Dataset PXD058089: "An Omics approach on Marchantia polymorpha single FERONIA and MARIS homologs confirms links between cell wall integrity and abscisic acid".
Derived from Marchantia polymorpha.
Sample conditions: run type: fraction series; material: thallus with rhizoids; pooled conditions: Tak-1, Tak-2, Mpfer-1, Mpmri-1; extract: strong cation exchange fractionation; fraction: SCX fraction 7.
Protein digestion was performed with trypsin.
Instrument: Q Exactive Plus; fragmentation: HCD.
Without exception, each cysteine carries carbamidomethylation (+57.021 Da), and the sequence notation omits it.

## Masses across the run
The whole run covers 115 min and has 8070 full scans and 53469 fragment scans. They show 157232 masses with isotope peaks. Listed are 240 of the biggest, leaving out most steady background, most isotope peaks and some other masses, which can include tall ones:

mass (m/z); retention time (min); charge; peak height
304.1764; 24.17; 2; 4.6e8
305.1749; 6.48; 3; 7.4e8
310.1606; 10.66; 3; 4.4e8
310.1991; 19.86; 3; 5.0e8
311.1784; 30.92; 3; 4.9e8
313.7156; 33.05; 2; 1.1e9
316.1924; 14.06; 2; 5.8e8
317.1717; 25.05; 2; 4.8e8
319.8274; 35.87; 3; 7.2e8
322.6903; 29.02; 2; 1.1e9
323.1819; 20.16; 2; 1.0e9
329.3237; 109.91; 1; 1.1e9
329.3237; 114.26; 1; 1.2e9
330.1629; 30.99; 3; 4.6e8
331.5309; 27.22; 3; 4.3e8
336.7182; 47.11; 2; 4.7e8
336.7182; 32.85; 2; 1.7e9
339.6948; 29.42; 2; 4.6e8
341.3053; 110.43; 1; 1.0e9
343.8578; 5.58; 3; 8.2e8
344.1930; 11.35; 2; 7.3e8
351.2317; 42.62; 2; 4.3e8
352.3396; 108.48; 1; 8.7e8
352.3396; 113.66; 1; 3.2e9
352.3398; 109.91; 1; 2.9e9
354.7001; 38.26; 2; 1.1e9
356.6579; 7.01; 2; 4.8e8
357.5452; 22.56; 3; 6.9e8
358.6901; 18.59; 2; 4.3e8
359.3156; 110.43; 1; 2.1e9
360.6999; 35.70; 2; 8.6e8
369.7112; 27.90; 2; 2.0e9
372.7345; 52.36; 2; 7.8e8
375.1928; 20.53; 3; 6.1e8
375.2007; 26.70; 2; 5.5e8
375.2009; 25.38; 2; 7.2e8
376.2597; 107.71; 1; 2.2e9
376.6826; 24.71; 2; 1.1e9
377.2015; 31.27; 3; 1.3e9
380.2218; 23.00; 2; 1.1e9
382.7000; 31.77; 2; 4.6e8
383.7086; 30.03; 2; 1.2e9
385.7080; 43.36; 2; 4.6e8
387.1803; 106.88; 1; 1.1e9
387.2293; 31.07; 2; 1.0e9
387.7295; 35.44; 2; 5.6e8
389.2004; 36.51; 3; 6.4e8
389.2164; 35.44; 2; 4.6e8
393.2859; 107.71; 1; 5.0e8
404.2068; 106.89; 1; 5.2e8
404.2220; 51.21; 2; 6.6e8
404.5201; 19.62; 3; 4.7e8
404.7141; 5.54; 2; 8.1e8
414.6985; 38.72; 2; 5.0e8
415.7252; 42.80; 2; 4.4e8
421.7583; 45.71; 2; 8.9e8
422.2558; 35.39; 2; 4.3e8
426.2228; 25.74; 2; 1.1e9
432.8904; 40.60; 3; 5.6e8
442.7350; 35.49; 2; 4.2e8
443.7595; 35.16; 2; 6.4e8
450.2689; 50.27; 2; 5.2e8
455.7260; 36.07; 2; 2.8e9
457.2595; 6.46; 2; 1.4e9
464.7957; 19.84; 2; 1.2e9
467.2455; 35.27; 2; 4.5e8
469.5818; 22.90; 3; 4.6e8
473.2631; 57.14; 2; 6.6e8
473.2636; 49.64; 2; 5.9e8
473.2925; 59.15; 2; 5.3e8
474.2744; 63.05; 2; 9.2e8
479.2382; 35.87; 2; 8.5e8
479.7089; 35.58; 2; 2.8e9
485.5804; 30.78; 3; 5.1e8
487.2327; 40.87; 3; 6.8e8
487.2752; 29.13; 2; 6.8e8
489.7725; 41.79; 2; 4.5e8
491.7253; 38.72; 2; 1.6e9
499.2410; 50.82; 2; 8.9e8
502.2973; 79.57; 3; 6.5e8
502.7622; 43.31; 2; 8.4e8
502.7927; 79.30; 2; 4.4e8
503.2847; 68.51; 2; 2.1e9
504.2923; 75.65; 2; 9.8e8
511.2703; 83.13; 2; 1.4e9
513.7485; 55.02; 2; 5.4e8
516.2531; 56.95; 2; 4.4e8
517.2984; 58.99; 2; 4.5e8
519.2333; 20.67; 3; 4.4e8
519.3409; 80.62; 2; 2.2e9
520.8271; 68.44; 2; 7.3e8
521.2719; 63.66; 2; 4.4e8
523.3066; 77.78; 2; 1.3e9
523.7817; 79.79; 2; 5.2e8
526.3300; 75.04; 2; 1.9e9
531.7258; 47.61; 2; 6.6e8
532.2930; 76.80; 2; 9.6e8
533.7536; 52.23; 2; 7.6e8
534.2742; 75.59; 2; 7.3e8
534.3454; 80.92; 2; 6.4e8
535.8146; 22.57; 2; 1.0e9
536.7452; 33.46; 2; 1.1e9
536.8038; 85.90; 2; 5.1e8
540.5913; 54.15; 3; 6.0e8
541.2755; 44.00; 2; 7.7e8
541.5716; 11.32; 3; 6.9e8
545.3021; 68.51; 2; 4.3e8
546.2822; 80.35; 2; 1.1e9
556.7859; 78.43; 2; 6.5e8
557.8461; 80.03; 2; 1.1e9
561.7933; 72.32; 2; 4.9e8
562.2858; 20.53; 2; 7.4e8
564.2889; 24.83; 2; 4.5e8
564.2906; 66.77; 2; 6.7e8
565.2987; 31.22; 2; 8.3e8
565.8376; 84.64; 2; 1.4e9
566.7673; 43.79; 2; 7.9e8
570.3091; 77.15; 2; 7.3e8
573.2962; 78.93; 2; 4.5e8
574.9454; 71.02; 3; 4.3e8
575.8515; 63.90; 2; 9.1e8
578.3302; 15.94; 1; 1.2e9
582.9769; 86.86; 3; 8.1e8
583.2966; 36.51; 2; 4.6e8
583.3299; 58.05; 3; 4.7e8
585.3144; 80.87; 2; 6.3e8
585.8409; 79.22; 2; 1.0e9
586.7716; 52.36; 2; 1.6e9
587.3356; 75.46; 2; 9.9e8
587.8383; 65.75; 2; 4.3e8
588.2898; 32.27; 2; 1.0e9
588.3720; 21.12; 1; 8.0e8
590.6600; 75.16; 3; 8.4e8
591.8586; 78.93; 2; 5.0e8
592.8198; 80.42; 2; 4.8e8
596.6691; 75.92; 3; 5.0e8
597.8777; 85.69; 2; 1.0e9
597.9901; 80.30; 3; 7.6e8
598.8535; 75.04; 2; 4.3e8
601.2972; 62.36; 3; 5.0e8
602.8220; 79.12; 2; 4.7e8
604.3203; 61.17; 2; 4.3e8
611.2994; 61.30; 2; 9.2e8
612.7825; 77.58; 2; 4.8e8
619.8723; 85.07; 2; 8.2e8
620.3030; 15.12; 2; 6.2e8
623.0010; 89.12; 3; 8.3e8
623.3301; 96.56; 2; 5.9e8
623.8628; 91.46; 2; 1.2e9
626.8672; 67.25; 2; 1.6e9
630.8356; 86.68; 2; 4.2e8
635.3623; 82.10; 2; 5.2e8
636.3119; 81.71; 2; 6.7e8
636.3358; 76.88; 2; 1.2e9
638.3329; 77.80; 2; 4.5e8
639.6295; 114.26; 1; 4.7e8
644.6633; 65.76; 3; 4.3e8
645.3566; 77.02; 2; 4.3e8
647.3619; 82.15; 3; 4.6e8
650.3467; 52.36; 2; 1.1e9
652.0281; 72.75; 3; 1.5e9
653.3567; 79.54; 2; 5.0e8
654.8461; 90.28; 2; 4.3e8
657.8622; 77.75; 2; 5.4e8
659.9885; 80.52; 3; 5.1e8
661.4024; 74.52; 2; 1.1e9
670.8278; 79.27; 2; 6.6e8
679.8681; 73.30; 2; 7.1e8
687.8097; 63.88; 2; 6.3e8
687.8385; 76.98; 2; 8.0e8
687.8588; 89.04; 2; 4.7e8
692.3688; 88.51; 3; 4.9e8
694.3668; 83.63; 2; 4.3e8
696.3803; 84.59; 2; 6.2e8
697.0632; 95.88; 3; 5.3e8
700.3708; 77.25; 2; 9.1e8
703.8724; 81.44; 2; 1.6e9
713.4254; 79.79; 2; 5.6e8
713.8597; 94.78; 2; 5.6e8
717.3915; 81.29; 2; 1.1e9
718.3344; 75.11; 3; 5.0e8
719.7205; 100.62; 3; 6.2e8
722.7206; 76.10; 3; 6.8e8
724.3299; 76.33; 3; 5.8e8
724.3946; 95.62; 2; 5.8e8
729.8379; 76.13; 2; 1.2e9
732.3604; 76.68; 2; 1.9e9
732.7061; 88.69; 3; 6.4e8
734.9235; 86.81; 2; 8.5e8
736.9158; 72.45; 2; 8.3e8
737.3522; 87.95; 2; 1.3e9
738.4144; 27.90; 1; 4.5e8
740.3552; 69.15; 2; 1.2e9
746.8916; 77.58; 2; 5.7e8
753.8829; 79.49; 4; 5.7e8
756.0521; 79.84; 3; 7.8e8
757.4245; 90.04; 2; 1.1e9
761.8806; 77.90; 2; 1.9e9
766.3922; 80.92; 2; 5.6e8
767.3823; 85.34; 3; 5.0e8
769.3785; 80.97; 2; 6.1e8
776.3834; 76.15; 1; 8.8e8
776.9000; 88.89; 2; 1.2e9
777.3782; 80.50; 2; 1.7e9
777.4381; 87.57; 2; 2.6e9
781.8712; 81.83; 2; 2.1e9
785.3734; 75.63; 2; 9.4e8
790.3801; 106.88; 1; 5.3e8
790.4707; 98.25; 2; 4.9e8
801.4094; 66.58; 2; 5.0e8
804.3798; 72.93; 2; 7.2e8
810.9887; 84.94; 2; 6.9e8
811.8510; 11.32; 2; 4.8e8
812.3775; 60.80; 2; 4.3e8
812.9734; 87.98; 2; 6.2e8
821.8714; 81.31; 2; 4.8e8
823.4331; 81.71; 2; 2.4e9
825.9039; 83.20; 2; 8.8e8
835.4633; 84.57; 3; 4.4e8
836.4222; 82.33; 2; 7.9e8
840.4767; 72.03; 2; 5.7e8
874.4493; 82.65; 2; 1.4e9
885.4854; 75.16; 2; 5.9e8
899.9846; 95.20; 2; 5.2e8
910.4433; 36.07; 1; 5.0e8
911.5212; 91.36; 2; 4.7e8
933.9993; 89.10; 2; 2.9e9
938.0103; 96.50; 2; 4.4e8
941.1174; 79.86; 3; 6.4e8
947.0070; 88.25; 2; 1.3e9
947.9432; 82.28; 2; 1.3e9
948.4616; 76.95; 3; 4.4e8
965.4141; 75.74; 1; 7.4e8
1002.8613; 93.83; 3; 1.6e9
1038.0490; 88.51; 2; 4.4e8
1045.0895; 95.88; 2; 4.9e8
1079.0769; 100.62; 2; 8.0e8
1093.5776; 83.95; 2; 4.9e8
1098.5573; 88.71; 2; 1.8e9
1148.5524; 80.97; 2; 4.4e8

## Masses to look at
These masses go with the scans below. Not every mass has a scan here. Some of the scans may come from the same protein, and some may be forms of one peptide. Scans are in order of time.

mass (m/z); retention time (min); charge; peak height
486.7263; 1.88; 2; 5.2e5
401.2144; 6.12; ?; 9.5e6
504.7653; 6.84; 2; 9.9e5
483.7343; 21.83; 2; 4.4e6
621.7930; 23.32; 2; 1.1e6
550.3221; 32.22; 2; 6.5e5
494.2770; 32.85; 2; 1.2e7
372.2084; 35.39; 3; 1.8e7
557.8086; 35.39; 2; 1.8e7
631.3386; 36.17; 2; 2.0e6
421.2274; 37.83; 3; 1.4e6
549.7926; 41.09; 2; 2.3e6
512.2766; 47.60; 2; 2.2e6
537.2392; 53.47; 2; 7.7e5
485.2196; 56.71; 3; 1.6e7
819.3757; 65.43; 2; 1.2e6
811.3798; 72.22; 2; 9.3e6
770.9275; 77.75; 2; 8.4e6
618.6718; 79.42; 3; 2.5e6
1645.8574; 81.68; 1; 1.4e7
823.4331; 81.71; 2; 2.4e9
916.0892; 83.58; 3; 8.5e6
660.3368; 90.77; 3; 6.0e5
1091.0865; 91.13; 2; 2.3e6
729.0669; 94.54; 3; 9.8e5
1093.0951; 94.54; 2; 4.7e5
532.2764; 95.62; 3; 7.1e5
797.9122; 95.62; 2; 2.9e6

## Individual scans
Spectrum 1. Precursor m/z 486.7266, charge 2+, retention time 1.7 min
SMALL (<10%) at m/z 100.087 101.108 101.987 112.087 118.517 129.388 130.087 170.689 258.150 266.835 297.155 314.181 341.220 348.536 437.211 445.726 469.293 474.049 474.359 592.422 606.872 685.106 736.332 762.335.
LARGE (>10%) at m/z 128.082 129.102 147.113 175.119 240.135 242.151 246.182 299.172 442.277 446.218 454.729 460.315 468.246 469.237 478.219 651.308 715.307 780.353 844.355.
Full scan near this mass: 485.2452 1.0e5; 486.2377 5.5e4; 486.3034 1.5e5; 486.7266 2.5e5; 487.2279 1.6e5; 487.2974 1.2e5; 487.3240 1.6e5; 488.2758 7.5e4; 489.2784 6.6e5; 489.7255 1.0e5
Proposed peptide: KETEYM[Oxidation]R - 0.98
From: non-specific serine/threonine protein kinase (AXG93_2490s1550, A0A176W5Q7)
Ion assignments: 101.108 a1, 112.087 imm(R-NH3), 175.119 y1, 240.135 b2-H2O, 258.150 b2, 454.729 prec-CH4SO++, 478.219 prec-NH3++, 651.308 b5, 715.307 y5, 780.353 y6-CH4SO, 844.355 y6

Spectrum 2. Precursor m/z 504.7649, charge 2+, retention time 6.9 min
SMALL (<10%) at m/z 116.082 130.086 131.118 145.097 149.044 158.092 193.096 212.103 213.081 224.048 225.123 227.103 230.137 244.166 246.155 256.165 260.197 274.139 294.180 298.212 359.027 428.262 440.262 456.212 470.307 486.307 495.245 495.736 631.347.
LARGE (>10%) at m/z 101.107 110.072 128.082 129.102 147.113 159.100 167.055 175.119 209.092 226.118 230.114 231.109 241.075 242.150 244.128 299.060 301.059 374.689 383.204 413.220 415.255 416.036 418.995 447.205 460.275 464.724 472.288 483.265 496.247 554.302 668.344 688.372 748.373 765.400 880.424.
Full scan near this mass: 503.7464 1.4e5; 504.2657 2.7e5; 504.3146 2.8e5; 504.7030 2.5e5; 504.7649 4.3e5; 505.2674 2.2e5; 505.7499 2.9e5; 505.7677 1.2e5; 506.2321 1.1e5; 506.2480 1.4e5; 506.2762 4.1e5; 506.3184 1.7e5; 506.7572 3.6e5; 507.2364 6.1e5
Proposed peptide: KDPNAPRPN - 0.99
From: HMG box domain-containing protein (AXG93_285s1370, A0A176VRM0)
Ion assignments: 101.107 a1, 212.103 y2-H2O, 226.118 b2-H2O, 227.103 b2-NH3, 230.114 y2, 244.128 b2, 374.689 y7-NH3++, 383.204 y7++, 483.265 y4, 496.247 prec-NH3++, 554.302 y5, 668.344 y6, 748.373 y7-NH3, 765.400 y7, 880.424 y8

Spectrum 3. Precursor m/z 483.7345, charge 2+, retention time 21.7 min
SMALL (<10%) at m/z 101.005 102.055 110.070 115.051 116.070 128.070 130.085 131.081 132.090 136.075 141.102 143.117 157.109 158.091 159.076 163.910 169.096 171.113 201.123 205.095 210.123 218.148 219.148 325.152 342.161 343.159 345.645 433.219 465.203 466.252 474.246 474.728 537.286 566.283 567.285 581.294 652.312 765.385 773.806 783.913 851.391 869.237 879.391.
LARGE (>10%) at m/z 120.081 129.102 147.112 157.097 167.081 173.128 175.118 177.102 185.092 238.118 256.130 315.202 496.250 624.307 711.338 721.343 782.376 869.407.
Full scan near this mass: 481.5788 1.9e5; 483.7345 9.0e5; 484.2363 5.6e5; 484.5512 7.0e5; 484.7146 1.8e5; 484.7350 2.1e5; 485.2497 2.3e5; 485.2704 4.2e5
Proposed peptide: PSASGASSFR - 0.99
From: Dolichyl-diphosphooligosaccharide--protein glycosyltransferase subunit 1 (AXG93_4476s1080, A0A176W6K3)
Ion assignments: 120.081 imm(F), 131.081 int(SA-CO), 157.097 a2, 157.109 y1-H2O, 158.091 y1-NH3, 159.076 int(SA), 167.081 b2-H2O, 175.118 y1, 185.092 b2, 238.118 b3-H2O, 256.130 b3, 325.152 b4-H2O, 343.159 b4, 474.728 prec-H2O++, 496.250 y4, 567.285 y5, 624.307 y6, 711.338 y7, 782.376 y8, 851.391 y9-H2O, 869.407 y9

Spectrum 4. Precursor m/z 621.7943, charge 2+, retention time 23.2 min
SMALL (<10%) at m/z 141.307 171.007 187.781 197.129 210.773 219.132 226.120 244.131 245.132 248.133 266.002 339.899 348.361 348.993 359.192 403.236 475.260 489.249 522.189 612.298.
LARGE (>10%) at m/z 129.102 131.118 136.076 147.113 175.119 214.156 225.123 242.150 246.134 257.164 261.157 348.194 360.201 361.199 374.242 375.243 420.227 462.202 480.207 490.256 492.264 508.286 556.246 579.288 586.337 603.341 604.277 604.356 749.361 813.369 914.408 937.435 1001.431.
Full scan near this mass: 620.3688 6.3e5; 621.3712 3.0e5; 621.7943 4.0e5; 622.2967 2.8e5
Proposed peptide: LQSTSM[Oxidation]SGPYR - 0.99
From: non-specific serine/threonine protein kinase (AXG93_2490s1550, A0A176W5Q7)
Ion assignments: 136.076 imm(Y), 175.119 y1, 214.156 a2, 225.123 b2-NH3, 242.150 b2, 492.264 y4, 556.246 y10-H2O++, 579.288 y5, 749.361 y7-CH4SO, 813.369 y7, 914.408 y8, 937.435 y9-CH4SO, 1001.431 y9

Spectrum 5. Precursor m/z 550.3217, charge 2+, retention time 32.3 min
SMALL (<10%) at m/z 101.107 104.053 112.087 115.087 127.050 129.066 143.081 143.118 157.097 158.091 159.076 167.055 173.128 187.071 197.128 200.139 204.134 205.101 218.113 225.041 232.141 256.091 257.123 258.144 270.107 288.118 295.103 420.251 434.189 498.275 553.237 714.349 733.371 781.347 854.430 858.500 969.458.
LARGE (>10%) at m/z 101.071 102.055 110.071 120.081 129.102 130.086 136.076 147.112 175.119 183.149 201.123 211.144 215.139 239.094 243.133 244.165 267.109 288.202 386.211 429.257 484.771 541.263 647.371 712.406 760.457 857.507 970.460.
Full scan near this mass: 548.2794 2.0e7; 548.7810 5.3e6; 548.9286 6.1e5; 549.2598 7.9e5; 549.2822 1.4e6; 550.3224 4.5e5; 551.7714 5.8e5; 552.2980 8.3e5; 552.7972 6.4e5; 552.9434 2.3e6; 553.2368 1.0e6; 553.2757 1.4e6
Proposed peptide: LEPIGTDKVK - 0.80
From: Bet v I/Major latex protein domain-containing protein (AXG93_1847s1200, A0A176VFH7), if the peptide is right
Ion assignments: 101.107 imm(K), 102.055 imm(E), 129.102 y1-H2O, 130.086 y1-NH3, 147.112 y1, 215.139 a2, 243.133 b2, 420.251 y8-H2O++, 429.257 y8++, 484.771 y9-H2O++, 647.371 y6, 760.457 y7, 857.507 y8

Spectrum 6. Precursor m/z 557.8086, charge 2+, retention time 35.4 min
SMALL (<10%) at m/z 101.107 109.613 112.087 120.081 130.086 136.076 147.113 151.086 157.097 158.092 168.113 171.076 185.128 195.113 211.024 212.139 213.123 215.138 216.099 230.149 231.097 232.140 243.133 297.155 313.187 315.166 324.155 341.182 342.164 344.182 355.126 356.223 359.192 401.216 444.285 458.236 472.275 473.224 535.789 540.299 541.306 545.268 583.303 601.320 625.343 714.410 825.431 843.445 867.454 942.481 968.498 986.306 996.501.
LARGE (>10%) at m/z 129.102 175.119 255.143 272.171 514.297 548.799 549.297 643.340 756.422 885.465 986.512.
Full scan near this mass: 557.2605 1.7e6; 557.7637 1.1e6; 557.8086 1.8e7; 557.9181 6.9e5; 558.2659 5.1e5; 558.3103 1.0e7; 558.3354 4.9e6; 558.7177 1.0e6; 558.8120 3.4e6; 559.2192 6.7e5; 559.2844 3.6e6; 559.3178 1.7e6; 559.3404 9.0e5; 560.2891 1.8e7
Proposed peptide: KTELELEPR - 0.99
From: Dolichyl-diphosphooligosaccharide--protein glycosyltransferase subunit 1 (AXG93_4476s1080, A0A176W6K3)
Ion assignments: 101.107 a1, 112.087 imm(R-NH3), 158.092 y1-NH3, 175.119 y1, 212.139 b2-H2O, 213.123 b2-NH3, 215.138 int(EL-CO), 230.149 b2, 231.097 int(TE), 243.133 int(EL), 255.143 y2-NH3, 272.171 y2, 341.182 b3-H2O, 342.164 b3-NH3, 344.182 int(TEL), 359.192 b3, 401.216 y3, 472.275 b4, 473.224 int(TELE), 514.297 y4, 548.799 prec-H2O++, 549.297 prec-NH3++, 583.303 b5-H2O, 601.320 b5, 643.340 y5, 756.422 y6, 825.431 b7-H2O, 843.445 b7, 867.454 y7-H2O, 885.465 y7, 968.498 y8-H2O, 986.512 y8

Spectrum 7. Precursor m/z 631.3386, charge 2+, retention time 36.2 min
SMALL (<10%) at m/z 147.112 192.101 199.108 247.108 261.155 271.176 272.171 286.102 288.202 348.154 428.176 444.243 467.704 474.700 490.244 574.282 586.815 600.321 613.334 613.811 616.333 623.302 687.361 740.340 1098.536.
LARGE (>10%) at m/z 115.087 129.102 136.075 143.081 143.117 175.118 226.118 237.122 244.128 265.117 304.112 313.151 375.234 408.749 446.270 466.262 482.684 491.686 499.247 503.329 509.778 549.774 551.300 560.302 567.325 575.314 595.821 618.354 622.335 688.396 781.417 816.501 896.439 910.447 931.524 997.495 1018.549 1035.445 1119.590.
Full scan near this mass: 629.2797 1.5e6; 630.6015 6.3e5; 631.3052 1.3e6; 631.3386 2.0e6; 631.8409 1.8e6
Proposed peptide: AATSDKLEASLR - 0.99
From: Dolichyl-diphosphooligosaccharide--protein glycosyltransferase subunit 1 (AXG93_4476s1080, A0A176W6K3)
Ion assignments: 115.087 a2, 143.081 b2, 175.118 y1, 226.118 b3-H2O, 244.128 b3, 271.176 y2-NH3, 286.102 int(TSD-H2O), 288.202 y2, 304.112 int(TSD), 313.151 b4-H2O, 375.234 y3, 408.749 y7++, 428.176 b5-H2O, 444.243 int(SDKL), 446.270 y4, 466.262 y8++, 509.778 y9++, 551.300 y10-H2O++, 560.302 y10++, 574.282 b6, 575.314 y5, 586.815 y11-H2O++, 595.821 y11++, 622.335 prec-H2O++, 687.361 b7, 688.396 y6, 931.524 y8, 1018.549 y9, 1119.590 y10
Likely interfering peptide: YTTDYDKLSR (2+), giving 265.117 b2, 503.329 y4, 618.354 y5, 781.417 y6, 896.439 y7, 997.495 y8, 1098.536 y9

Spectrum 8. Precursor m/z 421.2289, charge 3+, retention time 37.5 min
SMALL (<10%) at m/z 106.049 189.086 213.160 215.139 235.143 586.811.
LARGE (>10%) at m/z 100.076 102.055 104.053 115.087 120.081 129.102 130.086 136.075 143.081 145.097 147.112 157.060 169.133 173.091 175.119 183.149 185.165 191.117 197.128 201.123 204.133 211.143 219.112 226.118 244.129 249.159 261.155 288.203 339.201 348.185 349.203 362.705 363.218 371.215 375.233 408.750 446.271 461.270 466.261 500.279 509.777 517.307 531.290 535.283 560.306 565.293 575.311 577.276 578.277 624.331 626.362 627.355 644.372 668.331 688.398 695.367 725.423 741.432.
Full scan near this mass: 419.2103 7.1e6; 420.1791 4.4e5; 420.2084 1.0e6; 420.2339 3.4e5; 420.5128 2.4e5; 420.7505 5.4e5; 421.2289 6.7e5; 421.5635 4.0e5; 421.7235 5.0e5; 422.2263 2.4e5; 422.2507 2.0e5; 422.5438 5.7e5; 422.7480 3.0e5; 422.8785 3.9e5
The same neutral mass as scan 7, in a different charge state. The peaks in common include scan 7's y3, y4, y5, y6, y7++, y8++, y9++ and y10++.
Proposed peptide: AATSDKLEASLR - 0.99
From: Dolichyl-diphosphooligosaccharide--protein glycosyltransferase subunit 1 (AXG93_4476s1080, A0A176W6K3)
Ion assignments: 102.055 imm(E), 115.087 a2, 143.081 b2, 175.119 y1, 226.118 b3-H2O, 244.129 b3, 288.203 y2, 375.233 y3, 408.750 y7++, 446.271 y4, 466.261 y8++, 509.777 y9++, 535.283 b11-H2O++, 560.306 y10++, 575.311 y5, 586.811 y11-H2O++, 688.398 y6

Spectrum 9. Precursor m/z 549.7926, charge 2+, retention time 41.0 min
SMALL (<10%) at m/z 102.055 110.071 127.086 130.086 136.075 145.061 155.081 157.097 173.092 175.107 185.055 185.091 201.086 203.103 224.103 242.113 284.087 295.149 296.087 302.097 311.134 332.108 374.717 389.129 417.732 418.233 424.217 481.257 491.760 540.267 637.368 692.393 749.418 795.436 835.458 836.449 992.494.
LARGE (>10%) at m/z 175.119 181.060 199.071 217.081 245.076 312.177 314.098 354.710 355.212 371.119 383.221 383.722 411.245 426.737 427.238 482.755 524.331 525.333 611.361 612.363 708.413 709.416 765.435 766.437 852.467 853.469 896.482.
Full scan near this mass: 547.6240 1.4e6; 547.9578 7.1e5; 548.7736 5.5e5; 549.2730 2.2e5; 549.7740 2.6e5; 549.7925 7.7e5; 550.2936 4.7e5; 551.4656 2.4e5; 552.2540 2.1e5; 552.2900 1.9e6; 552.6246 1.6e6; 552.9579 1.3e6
Proposed peptide: TTTSASYVLR - 0.90
From: HMG box domain-containing protein (AXG93_285s1370, A0A176VRM0)
Ion assignments: 136.075 imm(Y), 175.107 a2, 175.119 y1, 185.091 b2-H2O, 203.103 b2, 637.368 y5, 795.436 y7, 896.482 y8

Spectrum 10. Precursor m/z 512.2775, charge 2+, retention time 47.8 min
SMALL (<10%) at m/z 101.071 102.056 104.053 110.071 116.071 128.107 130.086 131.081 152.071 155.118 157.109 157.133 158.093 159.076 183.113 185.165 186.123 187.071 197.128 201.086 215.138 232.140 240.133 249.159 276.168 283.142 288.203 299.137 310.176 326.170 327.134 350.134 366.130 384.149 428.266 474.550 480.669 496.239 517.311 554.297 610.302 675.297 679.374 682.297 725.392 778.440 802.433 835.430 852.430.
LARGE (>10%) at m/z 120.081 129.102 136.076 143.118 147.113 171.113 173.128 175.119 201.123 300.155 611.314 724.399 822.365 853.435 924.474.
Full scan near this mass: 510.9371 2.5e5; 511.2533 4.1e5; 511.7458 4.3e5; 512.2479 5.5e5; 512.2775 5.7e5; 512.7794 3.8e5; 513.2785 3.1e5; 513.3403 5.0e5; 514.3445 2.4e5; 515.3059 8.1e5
Proposed peptide: GLELGYMLK - 0.65
From: DUF4371 domain-containing protein (MARPO_0131s0008, A0A2R6W837), if the peptide is right
Ion assignments: 102.056 imm(E), 104.053 imm(M), 129.102 y1-H2O, 130.086 y1-NH3, 136.076 imm(Y), 143.118 a2, 147.113 y1, 171.113 b2, 300.155 b3, 554.297 y4, 611.314 y5, 724.399 y6, 835.430 y7-H2O, 853.435 y7

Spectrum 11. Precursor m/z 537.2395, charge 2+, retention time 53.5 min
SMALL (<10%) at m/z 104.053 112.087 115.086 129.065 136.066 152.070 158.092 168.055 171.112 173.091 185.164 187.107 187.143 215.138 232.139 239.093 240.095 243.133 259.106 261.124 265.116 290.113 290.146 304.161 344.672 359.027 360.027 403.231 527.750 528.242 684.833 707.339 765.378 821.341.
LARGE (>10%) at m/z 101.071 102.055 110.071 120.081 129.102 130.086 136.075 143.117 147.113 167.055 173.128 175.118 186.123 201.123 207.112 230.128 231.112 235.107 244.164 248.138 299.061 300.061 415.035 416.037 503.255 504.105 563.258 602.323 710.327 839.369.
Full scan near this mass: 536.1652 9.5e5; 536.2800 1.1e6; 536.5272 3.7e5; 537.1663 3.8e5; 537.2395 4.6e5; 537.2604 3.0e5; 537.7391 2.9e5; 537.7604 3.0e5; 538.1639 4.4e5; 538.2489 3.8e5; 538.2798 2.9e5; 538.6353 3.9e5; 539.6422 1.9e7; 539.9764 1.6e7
Proposed peptide: AYEFCVER - 0.99
From: Atg6 BARA domain-containing protein (AXG93_1433s1210, A0A176WAP5)
Ion assignments: 102.055 imm(E), 112.087 imm(R-NH3), 120.081 imm(F), 136.075 imm(Y), 158.092 y1-NH3, 175.118 y1, 207.112 a2, 235.107 b2, 304.161 y2, 403.231 y3, 563.258 y4, 710.327 y5, 839.369 y6

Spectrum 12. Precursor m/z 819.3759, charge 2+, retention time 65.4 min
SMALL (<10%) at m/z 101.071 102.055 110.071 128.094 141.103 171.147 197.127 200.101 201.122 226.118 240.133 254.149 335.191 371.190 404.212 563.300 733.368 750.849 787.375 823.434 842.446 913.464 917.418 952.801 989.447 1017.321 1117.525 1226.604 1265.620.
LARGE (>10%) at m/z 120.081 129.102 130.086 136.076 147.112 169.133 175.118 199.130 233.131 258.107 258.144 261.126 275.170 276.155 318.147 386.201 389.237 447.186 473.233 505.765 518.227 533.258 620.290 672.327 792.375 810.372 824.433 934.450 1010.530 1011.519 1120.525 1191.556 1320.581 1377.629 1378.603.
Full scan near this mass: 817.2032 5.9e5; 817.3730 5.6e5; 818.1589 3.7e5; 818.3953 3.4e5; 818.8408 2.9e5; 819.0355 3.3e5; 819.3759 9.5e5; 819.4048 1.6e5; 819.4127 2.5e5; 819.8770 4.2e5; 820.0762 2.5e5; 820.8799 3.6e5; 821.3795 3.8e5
Proposed peptide: M[Oxidation]IGEAWNSLSEEQK - 0.99
From: HMG box domain-containing protein (AXG93_285s1370, A0A176VRM0)
Ion assignments: 101.071 imm(Q), 102.055 imm(E), 129.102 y1-H2O, 130.086 y1-NH3, 147.112 y1, 197.127 b2-CH4SO, 201.122 int(SL), 233.131 a2, 254.149 b3-CH4SO, 258.107 int(EQ), 258.144 y2-NH3, 261.126 b2, 275.170 y2, 318.147 b3, 371.190 int(IGEA), 386.201 y3-H2O, 404.212 y3, 447.186 b4, 518.227 b5, 533.258 y4, 620.290 y5, 733.368 y6, 787.375 prec-CH4SO++, 810.372 prec-H2O++, 917.418 y8-NH3, 934.450 y8, 1120.525 y9, 1191.556 y10, 1320.581 y11, 1377.629 y12

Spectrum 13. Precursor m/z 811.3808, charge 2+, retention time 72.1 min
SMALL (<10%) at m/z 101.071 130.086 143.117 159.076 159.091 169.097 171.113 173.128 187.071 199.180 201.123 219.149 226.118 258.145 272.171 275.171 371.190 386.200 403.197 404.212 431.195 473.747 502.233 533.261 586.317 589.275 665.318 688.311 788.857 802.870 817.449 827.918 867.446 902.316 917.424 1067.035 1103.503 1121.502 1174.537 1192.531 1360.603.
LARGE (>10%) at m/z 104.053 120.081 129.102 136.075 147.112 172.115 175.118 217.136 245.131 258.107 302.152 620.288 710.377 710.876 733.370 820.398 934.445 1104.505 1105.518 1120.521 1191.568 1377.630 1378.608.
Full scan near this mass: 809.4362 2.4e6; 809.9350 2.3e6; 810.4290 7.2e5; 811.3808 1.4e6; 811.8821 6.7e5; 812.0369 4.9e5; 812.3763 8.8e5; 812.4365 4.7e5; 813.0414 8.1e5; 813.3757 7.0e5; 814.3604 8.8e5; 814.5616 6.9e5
Relative to scan 12, this peptide measures about 15.99 Da lighter. Recurring here: scan 12's y3, y4, y5, y6, y8, y9, y10 and y12. Shifted by that mass: that scan's b2 to 245.131, b3 to 302.152, b4 to 431.195, b5 to 502.233.
Proposed peptide: MIGEAWNSLSEEQK - 0.99
From: HMG box domain-containing protein (AXG93_285s1370, A0A176VRM0)
Ion assignments: 101.071 imm(Q), 104.053 imm(M), 129.102 y1-H2O, 130.086 y1-NH3, 143.117 int(IG-CO), 147.112 y1, 159.076 int(GE-CO), 159.091 imm(W), 171.113 int(IG), 173.128 int(SL-CO), 187.071 int(GE), 201.123 int(SL), 217.136 a2, 245.131 b2, 258.107 int(EQ), 258.145 y2-NH3, 275.171 y2, 302.152 b3, 371.190 int(IGEA), 386.200 y3-H2O, 404.212 y3, 431.195 b4, 502.233 b5, 533.261 y4, 620.288 y5, 688.311 b6, 733.370 y6, 802.870 prec-NH3++, 820.398 y7, 917.424 y8-NH3, 934.445 y8, 1103.503 y9-NH3, 1120.521 y9, 1174.537 y10-NH3, 1191.568 y10, 1360.603 y12-NH3, 1377.630 y12

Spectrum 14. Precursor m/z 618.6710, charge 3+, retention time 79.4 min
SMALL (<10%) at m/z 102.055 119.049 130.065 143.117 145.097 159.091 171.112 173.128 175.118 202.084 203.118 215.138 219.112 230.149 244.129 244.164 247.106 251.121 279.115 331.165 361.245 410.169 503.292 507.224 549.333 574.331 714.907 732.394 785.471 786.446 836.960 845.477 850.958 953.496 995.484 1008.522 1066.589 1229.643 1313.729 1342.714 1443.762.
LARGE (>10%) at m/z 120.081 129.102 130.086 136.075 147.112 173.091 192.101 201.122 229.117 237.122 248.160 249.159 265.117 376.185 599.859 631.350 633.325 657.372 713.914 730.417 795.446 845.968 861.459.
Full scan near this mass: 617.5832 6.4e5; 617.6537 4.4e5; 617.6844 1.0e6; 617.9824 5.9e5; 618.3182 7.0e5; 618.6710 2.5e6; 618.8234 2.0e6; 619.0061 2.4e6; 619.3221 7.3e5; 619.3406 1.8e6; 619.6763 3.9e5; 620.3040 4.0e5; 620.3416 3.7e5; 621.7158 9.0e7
Proposed peptide: YTYLDTVGRPVVELTK - 0.99
From: Dolichyl-diphosphooligosaccharide--protein glycosyltransferase subunit 1 (AXG93_4476s1080, A0A176W6K3)
Ion assignments: 102.055 imm(E), 129.102 y1-H2O, 130.086 y1-NH3, 136.075 imm(Y), 147.112 y1, 173.128 int(TV-CO), 201.122 int(TV), 215.138 int(LT), 229.117 int(LD), 230.149 y2-H2O, 237.122 a2, 247.106 b2-H2O, 248.160 y2, 265.117 b2, 361.245 y3, 410.169 b3-H2O, 549.333 y10++, 599.859 y11++, 633.325 b11++, 657.372 y12++, 713.914 y13++, 785.471 y7, 786.446 y14-H2O++, 795.446 y14++, 836.960 y15-H2O++, 845.968 y15++, 1313.729 y12

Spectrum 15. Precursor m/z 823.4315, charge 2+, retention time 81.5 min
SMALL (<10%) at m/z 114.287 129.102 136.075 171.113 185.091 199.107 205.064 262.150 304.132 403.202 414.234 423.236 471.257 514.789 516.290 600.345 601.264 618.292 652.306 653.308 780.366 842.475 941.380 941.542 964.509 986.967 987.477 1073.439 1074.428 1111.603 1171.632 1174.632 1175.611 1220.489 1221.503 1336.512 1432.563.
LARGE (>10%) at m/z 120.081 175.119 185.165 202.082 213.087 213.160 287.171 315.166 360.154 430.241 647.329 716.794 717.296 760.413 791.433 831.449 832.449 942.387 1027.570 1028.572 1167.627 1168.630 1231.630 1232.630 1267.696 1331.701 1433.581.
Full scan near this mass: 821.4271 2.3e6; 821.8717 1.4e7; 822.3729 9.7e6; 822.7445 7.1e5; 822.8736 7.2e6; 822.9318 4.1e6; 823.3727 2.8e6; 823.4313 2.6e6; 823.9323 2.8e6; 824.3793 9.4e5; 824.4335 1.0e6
Proposed peptide: SNIVGM[Oxidation]PVALMLNNR via the M+1 peak - 0.90
From: Uncharacterized protein (AXG93_673s1540, A0A176WIM3)
Ion assignments: 175.119 y1, 202.082 b2, 287.171 a3, 304.132 int(VGM[Oxidation]), 315.166 b3, 403.202 y3, 414.234 b4, 471.257 b5, 516.290 y4, 601.264 b6-NH3, 618.292 b6, 647.329 y5, 760.413 y6, 831.449 y7, 832.449 y7 iso1, 1027.570 y9, 1028.572 y9 iso1, 1167.627 y11-CH4SO, 1168.630 y11-CH4SO iso1, 1231.630 y11, 1232.630 y11 iso1

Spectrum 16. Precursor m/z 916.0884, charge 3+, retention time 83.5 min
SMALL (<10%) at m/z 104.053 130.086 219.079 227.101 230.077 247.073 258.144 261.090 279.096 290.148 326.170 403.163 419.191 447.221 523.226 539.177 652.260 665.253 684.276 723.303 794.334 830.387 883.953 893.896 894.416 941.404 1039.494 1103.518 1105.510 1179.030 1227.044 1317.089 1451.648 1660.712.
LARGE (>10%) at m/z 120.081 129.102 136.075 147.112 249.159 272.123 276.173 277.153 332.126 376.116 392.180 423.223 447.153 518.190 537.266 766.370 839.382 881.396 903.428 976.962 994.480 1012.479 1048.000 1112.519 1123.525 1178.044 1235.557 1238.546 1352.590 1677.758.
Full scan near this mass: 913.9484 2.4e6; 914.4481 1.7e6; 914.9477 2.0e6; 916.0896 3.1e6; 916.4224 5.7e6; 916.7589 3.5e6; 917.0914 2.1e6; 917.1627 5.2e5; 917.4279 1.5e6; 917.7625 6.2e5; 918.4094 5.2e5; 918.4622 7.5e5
Proposed peptide: LYDMEAAFKPEVNDELDTQNFEK - 0.99
From: non-specific serine/threonine protein kinase (AXG93_2490s1550, A0A176W5Q7)
Ion assignments: 104.053 imm(M), 120.081 imm(F), 129.102 y1-H2O, 130.086 y1-NH3, 136.075 imm(Y), 147.112 y1, 219.079 int(DM-CO), 227.101 int(PE), 230.077 int(ND), 247.073 int(DM), 249.159 a2, 258.144 y2-H2O, 261.090 int(ME), 272.123 int(EAA), 277.153 b2, 279.096 int(YD), 290.148 int(AAF), 326.170 int(PEV), 332.126 int(MEA), 376.116 int(DME), 392.180 b3, 403.163 int(MEAA), 419.191 int(EAAF), 423.223 y3, 447.153 int(DMEA), 523.226 b4, 537.266 y4, 539.177 int(YDME), 652.260 b5, 723.303 b6, 766.370 y6, 794.334 b7, 839.382 y14++, 881.396 y7, 894.416 y15-H2O++, 903.428 y15++, 941.404 b8, 976.962 y16++, 994.480 y8, 1012.479 y17++, 1039.494 y18-NH3++, 1048.000 y18++, 1103.518 y19-H2O++, 1112.519 y19++, 1123.525 y9, 1178.044 y20++, 1227.044 b21-H2O++, 1235.557 y21++, 1238.546 y10, 1317.089 y22++, 1352.590 y11, 1451.648 y12, 1660.712 y14-NH3, 1677.758 y14

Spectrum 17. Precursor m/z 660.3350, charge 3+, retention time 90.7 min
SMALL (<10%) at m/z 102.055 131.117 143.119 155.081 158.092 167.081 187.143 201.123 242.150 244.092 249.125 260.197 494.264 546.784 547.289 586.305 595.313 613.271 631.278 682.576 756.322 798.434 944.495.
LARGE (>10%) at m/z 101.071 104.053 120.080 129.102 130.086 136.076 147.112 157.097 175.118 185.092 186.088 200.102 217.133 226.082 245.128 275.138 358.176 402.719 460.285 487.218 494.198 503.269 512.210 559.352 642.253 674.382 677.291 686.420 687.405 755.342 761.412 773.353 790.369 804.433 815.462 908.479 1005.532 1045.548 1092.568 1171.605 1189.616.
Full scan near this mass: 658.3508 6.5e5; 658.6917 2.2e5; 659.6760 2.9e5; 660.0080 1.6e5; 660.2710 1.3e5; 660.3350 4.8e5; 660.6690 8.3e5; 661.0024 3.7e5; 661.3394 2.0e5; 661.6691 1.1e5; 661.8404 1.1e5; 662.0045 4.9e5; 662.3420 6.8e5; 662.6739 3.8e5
Proposed peptide: ENANTFLPSPFSDVATLR - 0.99
From: Peroxidase (Mp_7g19380, A0AAF6C1F2)
Ion assignments: 102.055 a1, 120.080 imm(F), 157.097 int(PS-CO), 158.092 y1-NH3, 167.081 int(PS-H2O), 175.118 y1, 185.092 int(PS), 186.088 int(NA), 217.133 int(PF-CO), 226.082 b2-H2O, 244.092 b2, 245.128 int(PF), 249.125 int(TF), 460.285 y4, 494.264 y9-H2O++, 503.269 y9++, 512.210 b5-H2O, 546.784 y10++, 547.289 y10++ iso1, 559.352 y5, 586.305 y11-H2O++, 595.313 y11++, 674.382 y6, 677.291 b6, 761.412 y7, 790.369 b7, 908.479 y8, 1005.532 y9, 1092.568 y10, 1171.605 y11-H2O, 1189.616 y11

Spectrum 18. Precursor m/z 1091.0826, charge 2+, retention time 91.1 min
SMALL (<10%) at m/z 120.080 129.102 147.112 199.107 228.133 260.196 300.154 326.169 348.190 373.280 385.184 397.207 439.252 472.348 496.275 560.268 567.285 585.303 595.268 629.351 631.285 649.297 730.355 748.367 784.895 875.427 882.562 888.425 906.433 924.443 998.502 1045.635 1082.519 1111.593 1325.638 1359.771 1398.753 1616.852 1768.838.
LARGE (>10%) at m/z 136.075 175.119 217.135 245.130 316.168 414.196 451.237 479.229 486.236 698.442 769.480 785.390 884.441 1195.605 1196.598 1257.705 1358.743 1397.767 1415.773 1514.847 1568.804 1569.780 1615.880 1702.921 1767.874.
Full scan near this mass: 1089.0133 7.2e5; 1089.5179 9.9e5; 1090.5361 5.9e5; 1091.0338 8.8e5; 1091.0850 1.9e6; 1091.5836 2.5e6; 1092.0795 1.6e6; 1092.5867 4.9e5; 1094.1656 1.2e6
Proposed peptide: MLAYSTVGTPDYIAPEVLLK - 0.99
From: non-specific serine/threonine protein kinase (AXG93_2490s1550, A0A176W5Q7)
Ion assignments: 129.102 y1-H2O, 136.075 imm(Y), 147.112 y1, 199.107 int(TP), 217.135 a2, 245.130 b2, 260.196 y2, 316.168 b3, 326.169 int(PEV), 348.190 int(LAY), 373.280 y3, 397.207 int(APEV), 439.252 int(PEVL), 451.237 a4, 472.348 y4, 479.229 b4, 560.268 int(PDYIA), 629.351 y11++, 649.297 b6-H2O, 698.442 y6, 748.367 b7-H2O, 769.480 y7, 882.562 y8, 906.433 b9-H2O, 924.443 b9, 1045.635 y9, 1257.705 y11, 1358.743 y12, 1397.767 y13-H2O, 1398.753 y13-NH3, 1415.773 y13, 1514.847 y14, 1615.880 y15, 1702.921 y16

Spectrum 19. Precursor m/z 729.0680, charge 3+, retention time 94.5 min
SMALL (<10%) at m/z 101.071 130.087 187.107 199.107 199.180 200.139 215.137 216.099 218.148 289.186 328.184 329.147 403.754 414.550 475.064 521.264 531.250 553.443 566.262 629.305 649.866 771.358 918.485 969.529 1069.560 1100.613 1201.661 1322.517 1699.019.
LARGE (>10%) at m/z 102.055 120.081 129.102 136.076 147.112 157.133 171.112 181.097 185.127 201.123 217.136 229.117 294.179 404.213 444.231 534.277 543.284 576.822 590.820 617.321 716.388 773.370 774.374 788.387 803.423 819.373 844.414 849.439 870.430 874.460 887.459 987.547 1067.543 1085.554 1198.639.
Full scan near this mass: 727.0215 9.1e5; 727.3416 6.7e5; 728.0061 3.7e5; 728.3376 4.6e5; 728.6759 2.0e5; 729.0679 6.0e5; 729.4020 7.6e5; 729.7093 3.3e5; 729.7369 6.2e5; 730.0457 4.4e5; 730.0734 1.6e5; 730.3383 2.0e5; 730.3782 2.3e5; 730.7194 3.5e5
Proposed peptide: VPSQFTNLPTLLASVNVDAAK - 0.98
From: HMG box domain-containing protein (AXG93_285s1370, A0A176VRM0)
Ion assignments: 101.071 imm(Q), 120.081 imm(F), 129.102 y1-H2O, 130.087 y1-NH3, 147.112 y1, 157.133 int(LA-CO), 171.112 int(PT-CO), 181.097 int(PT-H2O), 185.127 int(LA), 187.107 int(SV), 199.107 int(PT), 200.139 y2-H2O, 201.123 y2-NH3, 215.137 int(TL), 218.148 y2, 289.186 y3, 404.213 y4, 617.321 y6, 649.866 y13++, 716.388 y7, 774.374 b7, 803.423 y8, 870.430 b8-NH3, 874.460 y9, 887.459 b8, 969.529 y10-H2O, 987.547 y10, 1067.543 b10-H2O, 1085.554 b10, 1100.613 y11, 1198.639 b11, 1201.661 y12

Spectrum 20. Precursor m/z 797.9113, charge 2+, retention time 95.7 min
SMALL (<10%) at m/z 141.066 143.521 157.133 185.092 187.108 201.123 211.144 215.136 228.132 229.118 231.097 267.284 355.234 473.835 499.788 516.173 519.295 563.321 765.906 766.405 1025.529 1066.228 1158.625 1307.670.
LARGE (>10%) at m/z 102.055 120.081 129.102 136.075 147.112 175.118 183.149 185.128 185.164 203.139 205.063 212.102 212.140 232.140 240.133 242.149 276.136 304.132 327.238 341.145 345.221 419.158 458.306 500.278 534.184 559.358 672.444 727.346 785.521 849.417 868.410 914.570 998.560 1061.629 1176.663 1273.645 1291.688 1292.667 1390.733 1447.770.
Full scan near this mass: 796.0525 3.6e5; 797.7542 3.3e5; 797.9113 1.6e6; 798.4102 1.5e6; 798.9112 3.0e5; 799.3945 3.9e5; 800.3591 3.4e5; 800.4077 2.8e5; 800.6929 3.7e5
Proposed peptide: M[Oxidation]GVDDFELLTIIGR - 0.99
From: non-specific serine/threonine protein kinase (AXG93_2490s1550, A0A176W5Q7)
Ion assignments: 102.055 imm(E), 120.081 imm(F), 141.066 b2-CH4SO, 175.118 y1, 205.063 b2, 215.136 int(LT), 232.140 y2, 240.133 b3-CH4SO, 276.136 a3, 304.132 b3, 345.221 y3, 419.158 b4, 458.306 y4, 516.173 b5-H2O, 534.184 b5, 559.358 y5, 672.444 y6, 765.906 prec-CH4SO++, 766.405 prec-CH4SO++ iso1, 785.521 y7, 914.570 y8, 1061.629 y9, 1176.663 y10, 1291.688 y11, 1390.733 y12, 1447.770 y13

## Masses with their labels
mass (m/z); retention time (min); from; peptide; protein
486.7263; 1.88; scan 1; KETEYM[Oxidation]R; non-specific serine/threonine protein kinase (A0A176W5Q7)
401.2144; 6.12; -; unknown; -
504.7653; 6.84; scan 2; KDPNAPRPN; HMG box domain-containing protein (A0A176VRM0)
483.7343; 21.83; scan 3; PSASGASSFR; Dolichyl-diphosphooligosaccharide--protein glycosyltransferase subunit 1 (A0A176W6K3)
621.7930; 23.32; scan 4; LQSTSM[Oxidation]SGPYR; non-specific serine/threonine protein kinase (A0A176W5Q7)
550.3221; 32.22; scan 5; LEPIGTDKVK (uncertain); Bet v I/Major latex protein domain-containing protein (A0A176VFH7), if the peptide is right
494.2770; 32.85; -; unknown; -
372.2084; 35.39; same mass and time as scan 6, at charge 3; KTELELEPR; Dolichyl-diphosphooligosaccharide--protein glycosyltransferase subunit 1 (A0A176W6K3)
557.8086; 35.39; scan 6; KTELELEPR; Dolichyl-diphosphooligosaccharide--protein glycosyltransferase subunit 1 (A0A176W6K3)
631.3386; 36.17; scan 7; AATSDKLEASLR; Dolichyl-diphosphooligosaccharide--protein glycosyltransferase subunit 1 (A0A176W6K3)
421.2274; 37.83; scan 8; AATSDKLEASLR; Dolichyl-diphosphooligosaccharide--protein glycosyltransferase subunit 1 (A0A176W6K3)
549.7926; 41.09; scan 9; TTTSASYVLR; HMG box domain-containing protein (A0A176VRM0)
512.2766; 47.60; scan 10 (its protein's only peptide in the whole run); GLELGYMLK (uncertain); DUF4371 domain-containing protein (A0A2R6W837), if the peptide is right (rests on one peptide)
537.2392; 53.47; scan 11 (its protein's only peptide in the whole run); AYEFCVER; Atg6 BARA domain-containing protein (A0A176WAP5) (rests on one peptide)
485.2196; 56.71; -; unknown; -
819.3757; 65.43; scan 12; M[Oxidation]IGEAWNSLSEEQK; HMG box domain-containing protein (A0A176VRM0)
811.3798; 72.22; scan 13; MIGEAWNSLSEEQK; HMG box domain-containing protein (A0A176VRM0)
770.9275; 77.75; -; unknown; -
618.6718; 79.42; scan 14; YTYLDTVGRPVVELTK; Dolichyl-diphosphooligosaccharide--protein glycosyltransferase subunit 1 (A0A176W6K3)
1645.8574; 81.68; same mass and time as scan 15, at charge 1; SNIVGM[Oxidation]PVALMLNNR via the M+1 peak; Uncharacterized protein (A0A176WIM3)
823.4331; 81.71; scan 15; SNIVGM[Oxidation]PVALMLNNR via the M+1 peak; Uncharacterized protein (A0A176WIM3)
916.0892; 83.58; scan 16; LYDMEAAFKPEVNDELDTQNFEK; non-specific serine/threonine protein kinase (A0A176W5Q7)
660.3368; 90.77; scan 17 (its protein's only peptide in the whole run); ENANTFLPSPFSDVATLR; Peroxidase (A0AAF6C1F2) (rests on one peptide)
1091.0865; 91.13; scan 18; MLAYSTVGTPDYIAPEVLLK; non-specific serine/threonine protein kinase (A0A176W5Q7)
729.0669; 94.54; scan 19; VPSQFTNLPTLLASVNVDAAK; HMG box domain-containing protein (A0A176VRM0)
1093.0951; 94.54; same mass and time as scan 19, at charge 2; VPSQFTNLPTLLASVNVDAAK; HMG box domain-containing protein (A0A176VRM0)
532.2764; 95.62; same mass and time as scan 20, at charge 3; M[Oxidation]GVDDFELLTIIGR; non-specific serine/threonine protein kinase (A0A176W5Q7)
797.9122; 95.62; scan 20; M[Oxidation]GVDDFELLTIIGR; non-specific serine/threonine protein kinase (A0A176W5Q7)

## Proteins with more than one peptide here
- Scans 1, 4, 16, 18 and 20: 5 peptides of non-specific serine/threonine protein kinase (AXG93_2490s1550, A0A176W5Q7). These scans cover residues 104-110, 116-129, 298-308, 323-342 and 433-455 of its 605 residues.
- Scans 2, 9, 12, 13 and 19: 4 peptides of HMG box domain-containing protein (AXG93_285s1370, A0A176VRM0). These scans cover residues 146-155, 270-290, 310-318 and 347-360 of its 527 residues.
- Scans 3, 6, 7, 8 and 14: 4 peptides of Dolichyl-diphosphooligosaccharide--protein glycosyltransferase subunit 1 (AXG93_4476s1080, A0A176W6K3). These scans cover residues 271-280, 313-321, 399-414 and 495-506 of its 615 residues.